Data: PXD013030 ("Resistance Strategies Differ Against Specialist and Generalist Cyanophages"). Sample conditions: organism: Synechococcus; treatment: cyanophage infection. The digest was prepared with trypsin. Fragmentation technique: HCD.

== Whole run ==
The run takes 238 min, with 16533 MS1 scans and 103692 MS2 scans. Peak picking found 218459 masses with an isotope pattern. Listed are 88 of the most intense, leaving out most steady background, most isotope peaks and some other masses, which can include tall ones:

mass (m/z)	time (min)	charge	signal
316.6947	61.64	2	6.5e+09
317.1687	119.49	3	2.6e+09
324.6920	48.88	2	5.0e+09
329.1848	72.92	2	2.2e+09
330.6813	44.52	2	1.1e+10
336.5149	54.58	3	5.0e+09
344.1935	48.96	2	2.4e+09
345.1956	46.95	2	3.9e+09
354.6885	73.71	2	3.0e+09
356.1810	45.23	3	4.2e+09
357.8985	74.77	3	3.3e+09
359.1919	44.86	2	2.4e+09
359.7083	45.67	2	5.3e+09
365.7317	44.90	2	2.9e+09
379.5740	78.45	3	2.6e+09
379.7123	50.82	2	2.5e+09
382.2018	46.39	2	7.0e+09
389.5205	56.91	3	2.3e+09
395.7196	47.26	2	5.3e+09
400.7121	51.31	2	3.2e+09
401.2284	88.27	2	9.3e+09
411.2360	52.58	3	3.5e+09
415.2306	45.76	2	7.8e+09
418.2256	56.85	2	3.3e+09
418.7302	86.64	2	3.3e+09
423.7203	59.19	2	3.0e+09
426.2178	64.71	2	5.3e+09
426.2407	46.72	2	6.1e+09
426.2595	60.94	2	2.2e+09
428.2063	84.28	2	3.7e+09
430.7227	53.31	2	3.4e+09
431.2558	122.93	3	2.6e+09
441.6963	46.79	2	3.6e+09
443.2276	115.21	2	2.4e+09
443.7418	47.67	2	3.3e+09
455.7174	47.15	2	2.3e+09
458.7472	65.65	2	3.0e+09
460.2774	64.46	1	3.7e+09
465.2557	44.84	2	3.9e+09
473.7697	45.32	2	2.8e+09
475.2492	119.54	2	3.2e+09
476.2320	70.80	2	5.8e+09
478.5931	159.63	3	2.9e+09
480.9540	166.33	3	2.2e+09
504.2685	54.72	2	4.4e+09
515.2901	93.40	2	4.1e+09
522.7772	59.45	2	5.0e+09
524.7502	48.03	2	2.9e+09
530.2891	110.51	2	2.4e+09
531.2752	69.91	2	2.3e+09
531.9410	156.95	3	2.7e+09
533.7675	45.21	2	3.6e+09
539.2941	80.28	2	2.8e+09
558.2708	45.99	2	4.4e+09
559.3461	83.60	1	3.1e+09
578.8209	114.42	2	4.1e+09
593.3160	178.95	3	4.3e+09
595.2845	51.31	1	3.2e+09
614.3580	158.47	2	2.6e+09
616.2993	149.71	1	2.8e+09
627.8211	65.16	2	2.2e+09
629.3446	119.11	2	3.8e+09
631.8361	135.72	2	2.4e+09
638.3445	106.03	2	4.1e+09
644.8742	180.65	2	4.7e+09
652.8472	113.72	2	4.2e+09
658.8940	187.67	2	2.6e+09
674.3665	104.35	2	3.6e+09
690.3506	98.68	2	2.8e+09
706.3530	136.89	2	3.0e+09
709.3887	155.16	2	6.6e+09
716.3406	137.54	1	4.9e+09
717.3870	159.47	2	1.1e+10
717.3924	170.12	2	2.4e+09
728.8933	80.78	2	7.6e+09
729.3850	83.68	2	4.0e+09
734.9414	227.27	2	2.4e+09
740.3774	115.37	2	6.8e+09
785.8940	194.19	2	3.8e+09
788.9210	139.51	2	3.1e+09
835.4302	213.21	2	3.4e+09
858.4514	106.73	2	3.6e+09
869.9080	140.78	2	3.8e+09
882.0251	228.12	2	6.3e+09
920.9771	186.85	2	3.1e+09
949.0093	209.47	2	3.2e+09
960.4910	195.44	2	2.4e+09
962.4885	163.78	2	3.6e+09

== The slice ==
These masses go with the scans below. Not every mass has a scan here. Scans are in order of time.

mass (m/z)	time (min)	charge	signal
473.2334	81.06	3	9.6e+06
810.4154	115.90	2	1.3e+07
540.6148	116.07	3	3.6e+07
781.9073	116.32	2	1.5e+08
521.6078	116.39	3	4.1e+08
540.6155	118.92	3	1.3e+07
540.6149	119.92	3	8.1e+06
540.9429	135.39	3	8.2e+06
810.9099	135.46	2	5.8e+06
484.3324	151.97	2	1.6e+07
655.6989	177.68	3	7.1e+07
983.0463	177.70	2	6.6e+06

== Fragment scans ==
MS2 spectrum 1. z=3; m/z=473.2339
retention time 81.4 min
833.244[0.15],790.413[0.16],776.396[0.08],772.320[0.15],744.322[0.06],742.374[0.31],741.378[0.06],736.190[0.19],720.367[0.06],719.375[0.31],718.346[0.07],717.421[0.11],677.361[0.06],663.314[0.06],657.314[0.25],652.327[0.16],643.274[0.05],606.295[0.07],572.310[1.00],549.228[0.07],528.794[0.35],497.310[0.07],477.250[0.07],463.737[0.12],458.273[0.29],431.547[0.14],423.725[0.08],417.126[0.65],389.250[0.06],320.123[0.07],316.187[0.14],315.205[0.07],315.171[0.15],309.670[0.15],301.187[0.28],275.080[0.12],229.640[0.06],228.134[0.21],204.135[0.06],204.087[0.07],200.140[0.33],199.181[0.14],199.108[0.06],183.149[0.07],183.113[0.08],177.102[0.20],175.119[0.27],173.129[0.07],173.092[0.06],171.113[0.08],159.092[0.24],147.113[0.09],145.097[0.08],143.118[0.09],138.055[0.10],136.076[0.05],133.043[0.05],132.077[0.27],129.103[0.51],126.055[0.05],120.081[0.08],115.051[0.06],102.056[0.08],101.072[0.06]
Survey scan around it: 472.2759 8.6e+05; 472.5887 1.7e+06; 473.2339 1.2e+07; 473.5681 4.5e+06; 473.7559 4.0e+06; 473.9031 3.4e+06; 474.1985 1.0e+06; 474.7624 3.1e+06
Rank 1: NC[+57.0215]SLPLDRETGR
Confidence: almost certain
What each peak is:
833.244[0.15] = none,790.413[0.16] = none,776.396[0.08] = none,772.320[0.15] = none,744.322[0.06] = none,742.374[0.31] = none,741.378[0.06] = none,736.190[0.19] = none,720.367[0.06] = none,719.375[0.31] = none,718.346[0.07] = none,717.421[0.11] = none,677.361[0.06] = none,663.314[0.06] = none,657.314[0.25] = none,652.327[0.16] = y11++,643.274[0.05] = none,606.295[0.07] = none,572.310[1.00] = y10++,549.228[0.07] = none,528.794[0.35] = y9++,497.310[0.07] = none,477.250[0.07] = none,463.737[0.12] = y8-NH3++,458.273[0.29] = none,431.547[0.14] = none,423.725[0.08] = y7++,417.126[0.65] = none,389.250[0.06] = none,320.123[0.07] = none,316.187[0.14] = none,315.205[0.07] = none,315.171[0.15] = none,309.670[0.15] = y5++,301.187[0.28] = none,275.080[0.12] = b2,229.640[0.06] = none,228.134[0.21] = none,204.135[0.06] = none,204.087[0.07] = none,200.140[0.33] = none,199.181[0.14] = none,199.108[0.06] = none,183.149[0.07] = none,183.113[0.08] = none,177.102[0.20] = none,175.119[0.27] = y1,173.129[0.07] = none,173.092[0.06] = none,171.113[0.08] = none,159.092[0.24] = none,147.113[0.09] = none,145.097[0.08] = none,143.118[0.09] = none,138.055[0.10] = none,136.076[0.05] = none,133.043[0.05] = Imm-C(cam),132.077[0.27] = none,129.103[0.51] = none,126.055[0.05] = none,120.081[0.08] = none,115.051[0.06] = none,102.056[0.08] = Imm-E,101.072[0.06] = none

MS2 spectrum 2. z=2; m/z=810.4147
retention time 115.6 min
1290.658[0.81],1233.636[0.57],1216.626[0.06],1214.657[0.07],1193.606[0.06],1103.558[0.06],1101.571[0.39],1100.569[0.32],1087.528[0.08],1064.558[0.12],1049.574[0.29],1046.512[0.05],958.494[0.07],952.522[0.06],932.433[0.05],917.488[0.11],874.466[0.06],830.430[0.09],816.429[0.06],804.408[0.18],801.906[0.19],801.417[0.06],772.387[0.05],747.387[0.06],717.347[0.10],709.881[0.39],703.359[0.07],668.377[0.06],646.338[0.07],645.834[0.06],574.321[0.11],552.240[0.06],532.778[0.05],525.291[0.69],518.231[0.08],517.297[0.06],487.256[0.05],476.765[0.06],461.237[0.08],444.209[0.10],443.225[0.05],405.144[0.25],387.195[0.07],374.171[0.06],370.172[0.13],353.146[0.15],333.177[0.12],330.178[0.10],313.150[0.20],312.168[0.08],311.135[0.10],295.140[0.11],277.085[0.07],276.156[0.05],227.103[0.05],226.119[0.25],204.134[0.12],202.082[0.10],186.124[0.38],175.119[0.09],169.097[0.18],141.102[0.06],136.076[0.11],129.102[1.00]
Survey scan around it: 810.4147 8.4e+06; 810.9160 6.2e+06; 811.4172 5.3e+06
Rank 1: SNKPEFITEIQEK[+57.0215]
Confidence: about even
Other possibilities: SNKPEFITEIQE[+57.0215]K, less likely
What each peak is (top candidate):
1290.658[0.81] = y10,1233.636[0.57] = none,1216.626[0.06] = none,1214.657[0.07] = none,1193.606[0.06] = y9,1103.558[0.06] = none,1101.571[0.39] = none,1100.569[0.32] = none,1087.528[0.08] = none,1064.558[0.12] = y8,1049.574[0.29] = none,1046.512[0.05] = b9,958.494[0.07] = none,952.522[0.06] = none,932.433[0.05] = none,917.488[0.11] = none,874.466[0.06] = none,830.430[0.09] = none,816.429[0.06] = b7,804.408[0.18] = y6,801.906[0.19] = parent-NH3++,801.417[0.06] = parent-H2O++,772.387[0.05] = none,747.387[0.06] = none,717.347[0.10] = PEFITE internal,709.881[0.39] = y11++,703.359[0.07] = y5,668.377[0.06] = none,646.338[0.07] = y10++ M+1,645.834[0.06] = y10++,574.321[0.11] = y4,552.240[0.06] = none,532.778[0.05] = none,525.291[0.69] = none,518.231[0.08] = none,517.297[0.06] = none,487.256[0.05] = PEFI internal,476.765[0.06] = none,461.237[0.08] = y3,444.209[0.10] = y3-NH3,443.225[0.05] = y3-H2O,405.144[0.25] = none,387.195[0.07] = none,374.171[0.06] = PEF internal,370.172[0.13] = none,353.146[0.15] = none,333.177[0.12] = y2,330.178[0.10] = b3,313.150[0.20] = b3-NH3,312.168[0.08] = b3-H2O,311.135[0.10] = none,295.140[0.11] = none,277.085[0.07] = none,276.156[0.05] = none,227.103[0.05] = none,226.119[0.25] = none,204.134[0.12] = y1,202.082[0.10] = b2,186.124[0.38] = y1-H2O,175.119[0.09] = none,169.097[0.18] = none,141.102[0.06] = none,136.076[0.11] = none,129.102[1.00] = none

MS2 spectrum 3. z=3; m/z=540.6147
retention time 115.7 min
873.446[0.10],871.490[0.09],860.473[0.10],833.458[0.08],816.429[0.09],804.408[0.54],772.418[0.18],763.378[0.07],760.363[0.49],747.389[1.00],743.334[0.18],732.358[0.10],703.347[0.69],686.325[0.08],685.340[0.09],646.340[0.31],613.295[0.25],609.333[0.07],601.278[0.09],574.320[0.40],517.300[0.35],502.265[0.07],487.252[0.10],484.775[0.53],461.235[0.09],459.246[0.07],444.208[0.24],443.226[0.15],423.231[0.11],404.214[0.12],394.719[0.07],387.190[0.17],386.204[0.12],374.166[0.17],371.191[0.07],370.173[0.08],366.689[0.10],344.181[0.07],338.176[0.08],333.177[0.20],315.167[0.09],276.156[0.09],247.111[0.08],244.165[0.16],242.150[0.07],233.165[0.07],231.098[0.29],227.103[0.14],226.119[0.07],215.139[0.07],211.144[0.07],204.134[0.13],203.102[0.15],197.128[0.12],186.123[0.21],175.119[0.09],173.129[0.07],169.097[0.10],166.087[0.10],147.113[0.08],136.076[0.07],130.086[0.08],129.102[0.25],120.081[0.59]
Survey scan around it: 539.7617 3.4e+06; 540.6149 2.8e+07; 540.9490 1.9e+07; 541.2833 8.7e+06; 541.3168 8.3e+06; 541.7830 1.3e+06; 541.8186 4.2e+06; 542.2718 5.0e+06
Rank 1: no confident match

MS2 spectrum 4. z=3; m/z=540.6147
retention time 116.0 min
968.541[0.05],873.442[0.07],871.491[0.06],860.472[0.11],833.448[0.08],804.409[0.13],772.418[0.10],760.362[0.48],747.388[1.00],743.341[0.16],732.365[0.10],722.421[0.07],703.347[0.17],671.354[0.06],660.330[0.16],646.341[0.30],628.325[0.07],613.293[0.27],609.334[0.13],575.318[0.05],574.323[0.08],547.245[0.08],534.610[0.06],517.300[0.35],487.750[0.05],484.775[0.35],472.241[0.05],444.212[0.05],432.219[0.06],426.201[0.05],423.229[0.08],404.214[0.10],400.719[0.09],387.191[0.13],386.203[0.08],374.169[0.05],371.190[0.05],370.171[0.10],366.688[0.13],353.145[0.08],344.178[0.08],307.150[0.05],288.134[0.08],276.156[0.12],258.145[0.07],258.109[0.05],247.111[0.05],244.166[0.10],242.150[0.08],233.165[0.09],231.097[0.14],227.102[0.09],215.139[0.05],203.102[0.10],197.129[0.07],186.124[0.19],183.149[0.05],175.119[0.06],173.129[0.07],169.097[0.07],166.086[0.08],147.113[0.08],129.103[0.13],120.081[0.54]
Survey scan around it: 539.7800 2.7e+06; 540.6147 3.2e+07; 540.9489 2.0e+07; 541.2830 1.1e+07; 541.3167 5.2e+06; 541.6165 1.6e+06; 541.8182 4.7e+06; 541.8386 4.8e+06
Rank 1: [+57.0215]-SNKPEFITEIQEK
Confidence: about even
Other possibilities: SNK[+57.0215]PEFITEIQEK, less likely
What each peak is (top candidate):
968.541[0.05] = none,873.442[0.07] = b7,871.491[0.06] = none,860.472[0.11] = y7,833.448[0.08] = none,804.409[0.13] = none,772.418[0.10] = none,760.362[0.48] = b6,747.388[1.00] = y6,743.341[0.16] = b6-NH3,732.365[0.10] = a6,722.421[0.07] = none,703.347[0.17] = none,671.354[0.06] = none,660.330[0.16] = none,646.341[0.30] = y5,628.325[0.07] = y5-H2O,613.293[0.27] = b5,609.334[0.13] = none,575.318[0.05] = none,574.323[0.08] = none,547.245[0.08] = none,534.610[0.06] = parent-H2O+++,517.300[0.35] = y4,487.750[0.05] = b8++,484.775[0.35] = none,472.241[0.05] = TEIQ internal,444.212[0.05] = none,432.219[0.06] = none,426.201[0.05] = none,423.229[0.08] = none,404.214[0.10] = y3,400.719[0.09] = none,387.191[0.13] = y3-NH3,386.203[0.08] = y3-H2O,374.169[0.05] = PEF internal,371.190[0.05] = EIQ internal,370.171[0.10] = b3-NH3,366.688[0.13] = none,353.145[0.08] = none,344.178[0.08] = none,307.150[0.05] = b5++,288.134[0.08] = none,276.156[0.12] = y2,258.145[0.07] = y2-H2O,258.109[0.05] = QE internal,247.111[0.05] = none,244.166[0.10] = none,242.150[0.08] = IQ internal,233.165[0.09] = none,231.097[0.14] = TE internal,227.102[0.09] = PE internal,215.139[0.05] = IT internal,203.102[0.10] = TE-CO internal,197.129[0.07] = IT-H2O internal,186.124[0.19] = none,183.149[0.05] = none,175.119[0.06] = none,173.129[0.07] = none,169.097[0.07] = none,166.086[0.08] = none,147.113[0.08] = y1,129.103[0.13] = y1-H2O,120.081[0.54] = Imm-F

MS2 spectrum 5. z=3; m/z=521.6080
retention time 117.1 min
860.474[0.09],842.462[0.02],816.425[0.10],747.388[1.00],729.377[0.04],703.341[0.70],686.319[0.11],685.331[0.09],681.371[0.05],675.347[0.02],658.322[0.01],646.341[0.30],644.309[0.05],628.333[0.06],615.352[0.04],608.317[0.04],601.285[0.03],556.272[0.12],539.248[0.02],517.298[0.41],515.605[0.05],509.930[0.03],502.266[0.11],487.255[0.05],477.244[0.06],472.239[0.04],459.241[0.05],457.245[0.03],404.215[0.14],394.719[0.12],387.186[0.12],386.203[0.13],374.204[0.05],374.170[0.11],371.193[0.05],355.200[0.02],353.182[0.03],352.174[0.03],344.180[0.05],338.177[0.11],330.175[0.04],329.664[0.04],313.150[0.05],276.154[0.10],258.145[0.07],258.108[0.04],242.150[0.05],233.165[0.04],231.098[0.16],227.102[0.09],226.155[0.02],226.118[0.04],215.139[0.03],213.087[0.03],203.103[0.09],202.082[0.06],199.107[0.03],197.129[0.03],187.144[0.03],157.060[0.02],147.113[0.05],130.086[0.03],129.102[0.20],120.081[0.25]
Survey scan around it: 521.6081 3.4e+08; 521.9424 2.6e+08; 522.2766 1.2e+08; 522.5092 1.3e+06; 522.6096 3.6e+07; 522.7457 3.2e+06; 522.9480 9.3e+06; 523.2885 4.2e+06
Rank 1: SNKPEFITEIQEK
Confidence: almost certain
What each peak is:
860.474[0.09] = y7,842.462[0.02] = y7-H2O,816.425[0.10] = b7,747.388[1.00] = y6,729.377[0.04] = y6-H2O,703.341[0.70] = b6,686.319[0.11] = b6-NH3,685.331[0.09] = b6-H2O,681.371[0.05] = y11++,675.347[0.02] = a6,658.322[0.01] = none,646.341[0.30] = y5,644.309[0.05] = none,628.333[0.06] = y5-H2O,615.352[0.04] = none,608.317[0.04] = y10-H2O++,601.285[0.03] = none,556.272[0.12] = b5,539.248[0.02] = b5-NH3,517.298[0.41] = y4,515.605[0.05] = parent-H2O+++,509.930[0.03] = none,502.266[0.11] = KPEF internal,487.255[0.05] = PEFI internal,477.244[0.06] = none,472.239[0.04] = TEIQ internal,459.241[0.05] = b8++,457.245[0.03] = none,404.215[0.14] = y3,394.719[0.12] = none,387.186[0.12] = y3-NH3,386.203[0.13] = y3-H2O,374.204[0.05] = none,374.170[0.11] = PEF internal,371.193[0.05] = EIQ internal,355.200[0.02] = KPE internal,353.182[0.03] = EIQ-H2O internal,352.174[0.03] = b6++,344.180[0.05] = ITE internal,338.177[0.11] = none,330.175[0.04] = b3,329.664[0.04] = none,313.150[0.05] = b3-NH3,276.154[0.10] = y2,258.145[0.07] = y2-H2O,258.108[0.04] = QE internal,242.150[0.05] = IQ internal,233.165[0.04] = none,231.098[0.16] = TE internal,227.102[0.09] = PE internal,226.155[0.02] = KP internal,226.118[0.04] = none,215.139[0.03] = IT internal,213.087[0.03] = TE-H2O internal,203.103[0.09] = TE-CO internal,202.082[0.06] = b2,199.107[0.03] = PE-CO internal,197.129[0.03] = IT-H2O internal,187.144[0.03] = IT-CO internal,157.060[0.02] = none,147.113[0.05] = y1,130.086[0.03] = y1-NH3,129.102[0.20] = y1-H2O,120.081[0.25] = Imm-F

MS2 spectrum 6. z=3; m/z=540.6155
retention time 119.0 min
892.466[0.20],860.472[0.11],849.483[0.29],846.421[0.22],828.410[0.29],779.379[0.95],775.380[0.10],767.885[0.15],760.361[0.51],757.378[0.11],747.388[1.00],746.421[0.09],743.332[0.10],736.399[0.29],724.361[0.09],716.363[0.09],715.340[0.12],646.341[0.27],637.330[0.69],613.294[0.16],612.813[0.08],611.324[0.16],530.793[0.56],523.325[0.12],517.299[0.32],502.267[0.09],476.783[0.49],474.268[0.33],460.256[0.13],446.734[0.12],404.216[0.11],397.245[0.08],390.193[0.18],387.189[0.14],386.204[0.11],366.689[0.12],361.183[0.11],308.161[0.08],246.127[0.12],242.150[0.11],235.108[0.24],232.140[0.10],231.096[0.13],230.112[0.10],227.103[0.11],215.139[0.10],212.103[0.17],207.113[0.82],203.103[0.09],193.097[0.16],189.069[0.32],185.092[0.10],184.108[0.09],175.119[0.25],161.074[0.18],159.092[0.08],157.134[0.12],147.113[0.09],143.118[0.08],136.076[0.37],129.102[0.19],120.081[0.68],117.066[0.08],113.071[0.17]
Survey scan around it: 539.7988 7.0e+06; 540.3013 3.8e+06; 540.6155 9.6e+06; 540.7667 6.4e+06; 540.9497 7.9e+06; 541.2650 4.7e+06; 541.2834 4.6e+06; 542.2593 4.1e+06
Rank 1: [+57.0215]-SNKPEFITEIQEK
Confidence: less likely
Other possibilities: SNK[+57.0215]PEFITEIQEK, less likely; SNKPE[+57.0215]FITEIQEK, less likely
What each peak is (top candidate):
892.466[0.20] = none,860.472[0.11] = y7,849.483[0.29] = none,846.421[0.22] = none,828.410[0.29] = none,779.379[0.95] = none,775.380[0.10] = none,767.885[0.15] = none,760.361[0.51] = b6,757.378[0.11] = none,747.388[1.00] = y6,746.421[0.09] = none,743.332[0.10] = b6-NH3,736.399[0.29] = none,724.361[0.09] = none,716.363[0.09] = none,715.340[0.12] = none,646.341[0.27] = y5,637.330[0.69] = none,613.294[0.16] = b5,612.813[0.08] = none,611.324[0.16] = none,530.793[0.56] = none,523.325[0.12] = none,517.299[0.32] = y4,502.267[0.09] = KPEF internal,476.783[0.49] = none,474.268[0.33] = none,460.256[0.13] = none,446.734[0.12] = none,404.216[0.11] = y3,397.245[0.08] = none,390.193[0.18] = none,387.189[0.14] = y3-NH3,386.204[0.11] = y3-H2O,366.689[0.12] = none,361.183[0.11] = none,308.161[0.08] = none,246.127[0.12] = none,242.150[0.11] = none,235.108[0.24] = none,232.140[0.10] = none,231.096[0.13] = none,230.112[0.10] = none,227.103[0.11] = none,215.139[0.10] = none,212.103[0.17] = none,207.113[0.82] = none,203.103[0.09] = none,193.097[0.16] = none,189.069[0.32] = none,185.092[0.10] = none,184.108[0.09] = none,175.119[0.25] = none,161.074[0.18] = none,159.092[0.08] = none,157.134[0.12] = none,147.113[0.09] = y1,143.118[0.08] = none,136.076[0.37] = none,129.102[0.19] = y1-H2O,120.081[0.68] = Imm-F,117.066[0.08] = a1,113.071[0.17] = none

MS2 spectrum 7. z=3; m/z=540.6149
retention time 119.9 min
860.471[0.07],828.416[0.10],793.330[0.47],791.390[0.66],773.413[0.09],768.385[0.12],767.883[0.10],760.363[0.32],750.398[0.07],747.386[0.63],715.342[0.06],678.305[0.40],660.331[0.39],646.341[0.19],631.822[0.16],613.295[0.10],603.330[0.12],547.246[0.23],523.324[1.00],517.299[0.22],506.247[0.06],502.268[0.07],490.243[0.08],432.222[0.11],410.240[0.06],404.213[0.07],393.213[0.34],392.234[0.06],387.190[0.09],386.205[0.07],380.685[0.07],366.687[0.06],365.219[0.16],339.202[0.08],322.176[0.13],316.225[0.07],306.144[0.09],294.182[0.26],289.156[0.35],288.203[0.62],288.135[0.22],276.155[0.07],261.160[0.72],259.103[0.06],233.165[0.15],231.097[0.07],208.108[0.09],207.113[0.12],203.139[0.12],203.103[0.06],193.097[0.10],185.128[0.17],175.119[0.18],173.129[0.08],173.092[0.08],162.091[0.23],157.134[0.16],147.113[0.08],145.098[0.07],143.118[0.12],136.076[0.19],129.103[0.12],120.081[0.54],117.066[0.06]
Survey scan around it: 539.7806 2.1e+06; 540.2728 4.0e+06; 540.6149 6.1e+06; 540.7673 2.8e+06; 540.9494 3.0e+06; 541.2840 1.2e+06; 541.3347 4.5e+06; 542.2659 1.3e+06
Against scan 5, this peptide measures about 57.02 Da heavier. The peaks in common include that scan's y1, y2, y3, y4, y5, y6 and y7. Shifted by that mass, divided by the ion's charge: that scan's b2 to 259.103, b5 to 613.295, b6 to 760.363, b6++ to 380.685.
Rank 1: [+57.0215]-SNKPEFITEIQEK
Confidence: about even
Other possibilities: SNK[+57.0215]PEFITEIQEK, less likely
What each peak is (top candidate):
860.471[0.07] = y7,828.416[0.10] = none,793.330[0.47] = none,791.390[0.66] = none,773.413[0.09] = none,768.385[0.12] = none,767.883[0.10] = none,760.363[0.32] = b6,750.398[0.07] = none,747.386[0.63] = y6,715.342[0.06] = none,678.305[0.40] = none,660.331[0.39] = none,646.341[0.19] = y5,631.822[0.16] = none,613.295[0.10] = b5,603.330[0.12] = none,547.246[0.23] = none,523.324[1.00] = none,517.299[0.22] = y4,506.247[0.06] = none,502.268[0.07] = KPEF internal,490.243[0.08] = none,432.222[0.11] = none,410.240[0.06] = none,404.213[0.07] = y3,393.213[0.34] = none,392.234[0.06] = none,387.190[0.09] = y3-NH3,386.205[0.07] = y3-H2O,380.685[0.07] = b6++,366.687[0.06] = none,365.219[0.16] = none,339.202[0.08] = none,322.176[0.13] = none,316.225[0.07] = none,306.144[0.09] = none,294.182[0.26] = none,289.156[0.35] = none,288.203[0.62] = none,288.135[0.22] = none,276.155[0.07] = y2,261.160[0.72] = none,259.103[0.06] = b2,233.165[0.15] = none,231.097[0.07] = none,208.108[0.09] = none,207.113[0.12] = none,203.139[0.12] = none,203.103[0.06] = none,193.097[0.10] = none,185.128[0.17] = none,175.119[0.18] = none,173.129[0.08] = none,173.092[0.08] = none,162.091[0.23] = none,157.134[0.16] = none,147.113[0.08] = y1,145.098[0.07] = none,143.118[0.12] = none,136.076[0.19] = none,129.103[0.12] = y1-H2O,120.081[0.54] = Imm-F,117.066[0.06] = a1

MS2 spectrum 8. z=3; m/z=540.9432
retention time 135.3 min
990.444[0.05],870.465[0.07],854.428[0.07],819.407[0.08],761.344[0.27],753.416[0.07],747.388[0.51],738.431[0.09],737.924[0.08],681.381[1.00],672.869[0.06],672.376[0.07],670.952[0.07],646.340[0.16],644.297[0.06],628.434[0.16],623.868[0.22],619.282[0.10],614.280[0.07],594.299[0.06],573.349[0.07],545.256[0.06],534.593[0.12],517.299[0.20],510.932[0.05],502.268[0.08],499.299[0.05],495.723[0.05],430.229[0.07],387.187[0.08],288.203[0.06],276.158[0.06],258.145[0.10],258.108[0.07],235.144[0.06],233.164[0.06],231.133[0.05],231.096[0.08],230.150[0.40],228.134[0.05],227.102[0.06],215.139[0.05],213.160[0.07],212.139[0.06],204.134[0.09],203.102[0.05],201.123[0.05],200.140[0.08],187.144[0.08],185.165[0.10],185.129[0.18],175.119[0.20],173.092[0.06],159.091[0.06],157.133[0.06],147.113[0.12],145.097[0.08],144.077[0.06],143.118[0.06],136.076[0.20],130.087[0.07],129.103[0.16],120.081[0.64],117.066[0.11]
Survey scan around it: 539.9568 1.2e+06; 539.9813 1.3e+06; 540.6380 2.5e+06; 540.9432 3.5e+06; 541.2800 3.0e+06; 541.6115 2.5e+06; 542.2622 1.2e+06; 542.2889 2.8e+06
Relative to scan 5, the neutral mass is about 58.01 Da heavier. The peaks in common include that scan's y1, y2, y4, y5 and y6. Moved by the same mass: scan 5's b5 to 614.280, b6 to 761.344.
Rank 1: SNK[+58.0055]PEFITEIQEK
Confidence: more likely than not
What each peak is:
990.444[0.05] = none,870.465[0.07] = none,854.428[0.07] = none,819.407[0.08] = none,761.344[0.27] = b6,753.416[0.07] = none,747.388[0.51] = y6,738.431[0.09] = none,737.924[0.08] = none,681.381[1.00] = none,672.869[0.06] = none,672.376[0.07] = none,670.952[0.07] = none,646.340[0.16] = y5,644.297[0.06] = none,628.434[0.16] = none,623.868[0.22] = none,619.282[0.10] = none,614.280[0.07] = b5,594.299[0.06] = none,573.349[0.07] = none,545.256[0.06] = none,534.593[0.12] = none,517.299[0.20] = y4,510.932[0.05] = none,502.268[0.08] = none,499.299[0.05] = none,495.723[0.05] = none,430.229[0.07] = none,387.187[0.08] = y3-NH3,288.203[0.06] = none,276.158[0.06] = y2,258.145[0.10] = y2-H2O,258.108[0.07] = none,235.144[0.06] = none,233.164[0.06] = none,231.133[0.05] = none,231.096[0.08] = none,230.150[0.40] = none,228.134[0.05] = none,227.102[0.06] = none,215.139[0.05] = none,213.160[0.07] = none,212.139[0.06] = none,204.134[0.09] = none,203.102[0.05] = none,201.123[0.05] = none,200.140[0.08] = none,187.144[0.08] = none,185.165[0.10] = none,185.129[0.18] = none,175.119[0.20] = none,173.092[0.06] = none,159.091[0.06] = none,157.133[0.06] = none,147.113[0.12] = y1,145.097[0.08] = none,144.077[0.06] = none,143.118[0.06] = none,136.076[0.20] = none,130.087[0.07] = y1-NH3,129.103[0.16] = y1-H2O,120.081[0.64] = Imm-F,117.066[0.11] = none

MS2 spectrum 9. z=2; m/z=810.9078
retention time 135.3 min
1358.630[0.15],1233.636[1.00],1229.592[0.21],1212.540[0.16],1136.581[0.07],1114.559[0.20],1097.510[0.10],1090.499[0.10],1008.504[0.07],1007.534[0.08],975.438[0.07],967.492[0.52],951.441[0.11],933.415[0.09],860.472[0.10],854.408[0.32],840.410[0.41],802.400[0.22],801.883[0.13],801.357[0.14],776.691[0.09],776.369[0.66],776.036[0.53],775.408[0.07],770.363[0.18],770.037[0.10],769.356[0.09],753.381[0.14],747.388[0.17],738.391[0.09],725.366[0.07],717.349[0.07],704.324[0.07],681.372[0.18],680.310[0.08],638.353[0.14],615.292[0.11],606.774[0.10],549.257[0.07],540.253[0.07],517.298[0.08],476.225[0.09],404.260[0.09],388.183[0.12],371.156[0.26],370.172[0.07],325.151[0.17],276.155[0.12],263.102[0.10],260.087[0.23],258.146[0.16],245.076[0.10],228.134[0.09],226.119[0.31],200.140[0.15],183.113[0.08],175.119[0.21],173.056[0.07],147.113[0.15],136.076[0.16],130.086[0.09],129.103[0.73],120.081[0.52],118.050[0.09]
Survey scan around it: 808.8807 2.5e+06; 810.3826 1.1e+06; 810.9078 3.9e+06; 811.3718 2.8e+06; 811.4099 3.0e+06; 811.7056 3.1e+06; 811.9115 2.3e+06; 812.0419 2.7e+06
Rank 1: unidentified

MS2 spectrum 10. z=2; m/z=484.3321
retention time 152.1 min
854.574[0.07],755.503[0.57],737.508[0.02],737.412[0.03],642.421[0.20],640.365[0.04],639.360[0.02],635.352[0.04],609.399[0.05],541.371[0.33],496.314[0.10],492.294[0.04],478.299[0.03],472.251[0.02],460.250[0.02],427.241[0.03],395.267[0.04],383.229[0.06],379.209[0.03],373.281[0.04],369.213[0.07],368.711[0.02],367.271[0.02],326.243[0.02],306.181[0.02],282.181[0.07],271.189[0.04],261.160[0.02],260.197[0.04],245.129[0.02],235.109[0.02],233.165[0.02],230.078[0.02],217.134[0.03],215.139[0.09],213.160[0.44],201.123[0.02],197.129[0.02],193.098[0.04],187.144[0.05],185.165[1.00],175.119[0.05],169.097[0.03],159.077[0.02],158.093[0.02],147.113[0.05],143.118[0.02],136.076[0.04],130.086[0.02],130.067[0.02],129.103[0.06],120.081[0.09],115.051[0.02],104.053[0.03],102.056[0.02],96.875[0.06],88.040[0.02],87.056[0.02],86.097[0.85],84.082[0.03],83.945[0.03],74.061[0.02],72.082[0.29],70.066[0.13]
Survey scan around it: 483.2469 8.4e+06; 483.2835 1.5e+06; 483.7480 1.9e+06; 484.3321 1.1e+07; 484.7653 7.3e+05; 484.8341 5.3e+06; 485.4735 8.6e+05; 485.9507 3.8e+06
Rank 1: LVITPALIK
Confidence: almost certain
What each peak is:
854.574[0.07] = y8,755.503[0.57] = y7,737.508[0.02] = none,737.412[0.03] = none,642.421[0.20] = y6,640.365[0.04] = none,639.360[0.02] = none,635.352[0.04] = none,609.399[0.05] = none,541.371[0.33] = y5,496.314[0.10] = none,492.294[0.04] = none,478.299[0.03] = none,472.251[0.02] = none,460.250[0.02] = none,427.241[0.03] = none,395.267[0.04] = PALI internal,383.229[0.06] = ITPA internal,379.209[0.03] = none,373.281[0.04] = y3,369.213[0.07] = none,368.711[0.02] = none,367.271[0.02] = none,326.243[0.02] = b3,306.181[0.02] = none,282.181[0.07] = PAL internal,271.189[0.04] = y5++,261.160[0.02] = none,260.197[0.04] = y2,245.129[0.02] = none,235.109[0.02] = none,233.165[0.02] = none,230.078[0.02] = none,217.134[0.03] = none,215.139[0.09] = IT internal,213.160[0.44] = b2,201.123[0.02] = none,197.129[0.02] = IT-H2O internal,193.098[0.04] = none,187.144[0.05] = IT-CO internal,185.165[1.00] = a2,175.119[0.05] = none,169.097[0.03] = PA internal,159.077[0.02] = none,158.093[0.02] = none,147.113[0.05] = y1,143.118[0.02] = none,136.076[0.04] = none,130.086[0.02] = y1-NH3,130.067[0.02] = none,129.103[0.06] = y1-H2O,120.081[0.09] = none,115.051[0.02] = none,104.053[0.03] = none,102.056[0.02] = none,96.875[0.06] = none,88.040[0.02] = none,87.056[0.02] = none,86.097[0.85] = Imm-L/I,84.082[0.03] = Imm-K-NH3,83.945[0.03] = none,74.061[0.02] = Imm-T,72.082[0.29] = Imm-V,70.066[0.13] = Imm-P
Apparently also in the isolation window: GGDPFIFGR, charge 2, m/z 483.25; its peaks: 115.051 (b2) | 175.119 (y1) | 230.078 (b3) | 379.209 (y3) | 492.294 (y4) | 639.360 (y5)

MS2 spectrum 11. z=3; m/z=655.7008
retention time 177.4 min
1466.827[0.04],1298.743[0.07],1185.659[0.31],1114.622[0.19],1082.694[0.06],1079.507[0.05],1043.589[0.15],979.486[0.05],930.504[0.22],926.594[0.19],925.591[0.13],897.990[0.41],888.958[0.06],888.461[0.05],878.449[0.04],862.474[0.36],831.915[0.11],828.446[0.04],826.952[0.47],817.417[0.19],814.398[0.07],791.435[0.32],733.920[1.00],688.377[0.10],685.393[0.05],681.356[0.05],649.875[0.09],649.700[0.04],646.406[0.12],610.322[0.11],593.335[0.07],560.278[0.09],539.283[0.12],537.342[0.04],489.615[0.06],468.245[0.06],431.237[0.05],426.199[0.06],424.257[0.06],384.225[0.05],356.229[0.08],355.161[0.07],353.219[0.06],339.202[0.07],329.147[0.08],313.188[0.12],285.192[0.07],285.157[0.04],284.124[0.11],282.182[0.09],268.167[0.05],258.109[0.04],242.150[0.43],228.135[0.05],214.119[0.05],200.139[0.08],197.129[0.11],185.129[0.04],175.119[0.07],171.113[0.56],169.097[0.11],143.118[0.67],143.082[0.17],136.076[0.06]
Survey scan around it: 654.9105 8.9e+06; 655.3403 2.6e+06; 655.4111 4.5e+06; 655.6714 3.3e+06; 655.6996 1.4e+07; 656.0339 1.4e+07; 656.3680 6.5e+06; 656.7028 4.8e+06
Rank 1: GLAAADPAIAALIEKEQQR
Confidence: almost certain
What each peak is:
1466.827[0.04] = y13,1298.743[0.07] = y11,1185.659[0.31] = y10,1114.622[0.19] = y9,1082.694[0.06] = none,1079.507[0.05] = none,1043.589[0.15] = y8,979.486[0.05] = none,930.504[0.22] = y7,926.594[0.19] = none,925.591[0.13] = none,897.990[0.41] = y17++,888.958[0.06] = none,888.461[0.05] = none,878.449[0.04] = none,862.474[0.36] = y16++,831.915[0.11] = none,828.446[0.04] = none,826.952[0.47] = y15++,817.417[0.19] = y6,814.398[0.07] = none,791.435[0.32] = y14++,733.920[1.00] = y13++,688.377[0.10] = y5,685.393[0.05] = y12++,681.356[0.05] = none,649.875[0.09] = y11++,649.700[0.04] = parent-H2O+++,646.406[0.12] = none,610.322[0.11] = none,593.335[0.07] = y10++,560.278[0.09] = y4,539.283[0.12] = none,537.342[0.04] = PAIAAL internal,489.615[0.06] = none,468.245[0.06] = none,431.237[0.05] = y3,426.199[0.06] = none,424.257[0.06] = PAIAA internal,384.225[0.05] = b5,356.229[0.08] = a5,355.161[0.07] = AADP internal,353.219[0.06] = PAIA internal,339.202[0.07] = none,329.147[0.08] = AAAD internal,313.188[0.12] = b4,285.192[0.07] = a4,285.157[0.04] = none,284.124[0.11] = ADP internal,282.182[0.09] = PAI internal,268.167[0.05] = none,258.109[0.04] = EQ internal,242.150[0.43] = b3,228.135[0.05] = none,214.119[0.05] = AAA internal,200.139[0.08] = none,197.129[0.11] = none,185.129[0.04] = LA internal,175.119[0.07] = y1,171.113[0.56] = b2,169.097[0.11] = PA internal,143.118[0.67] = a2,143.082[0.17] = AA internal,136.076[0.06] = none

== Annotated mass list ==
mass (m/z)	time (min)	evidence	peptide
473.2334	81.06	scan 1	NC[+57.0215]SLPLDRETGR
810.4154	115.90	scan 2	SNKPEFITEIQEK[+57.0215] (uncertain)
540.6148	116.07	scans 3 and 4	[+57.0215]-SNKPEFITEIQEK (uncertain)
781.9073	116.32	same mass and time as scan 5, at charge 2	SNKPEFITEIQEK
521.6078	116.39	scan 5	SNKPEFITEIQEK
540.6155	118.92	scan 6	[+57.0215]-SNKPEFITEIQEK (only a guess)
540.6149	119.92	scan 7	[+57.0215]-SNKPEFITEIQEK (uncertain)
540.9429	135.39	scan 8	SNK[+58.0055]PEFITEIQEK (uncertain)
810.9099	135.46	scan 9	unassigned
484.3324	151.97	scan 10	LVITPALIK
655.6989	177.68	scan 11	GLAAADPAIAALIEKEQQR
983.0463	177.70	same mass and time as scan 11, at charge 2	GLAAADPAIAALIEKEQQR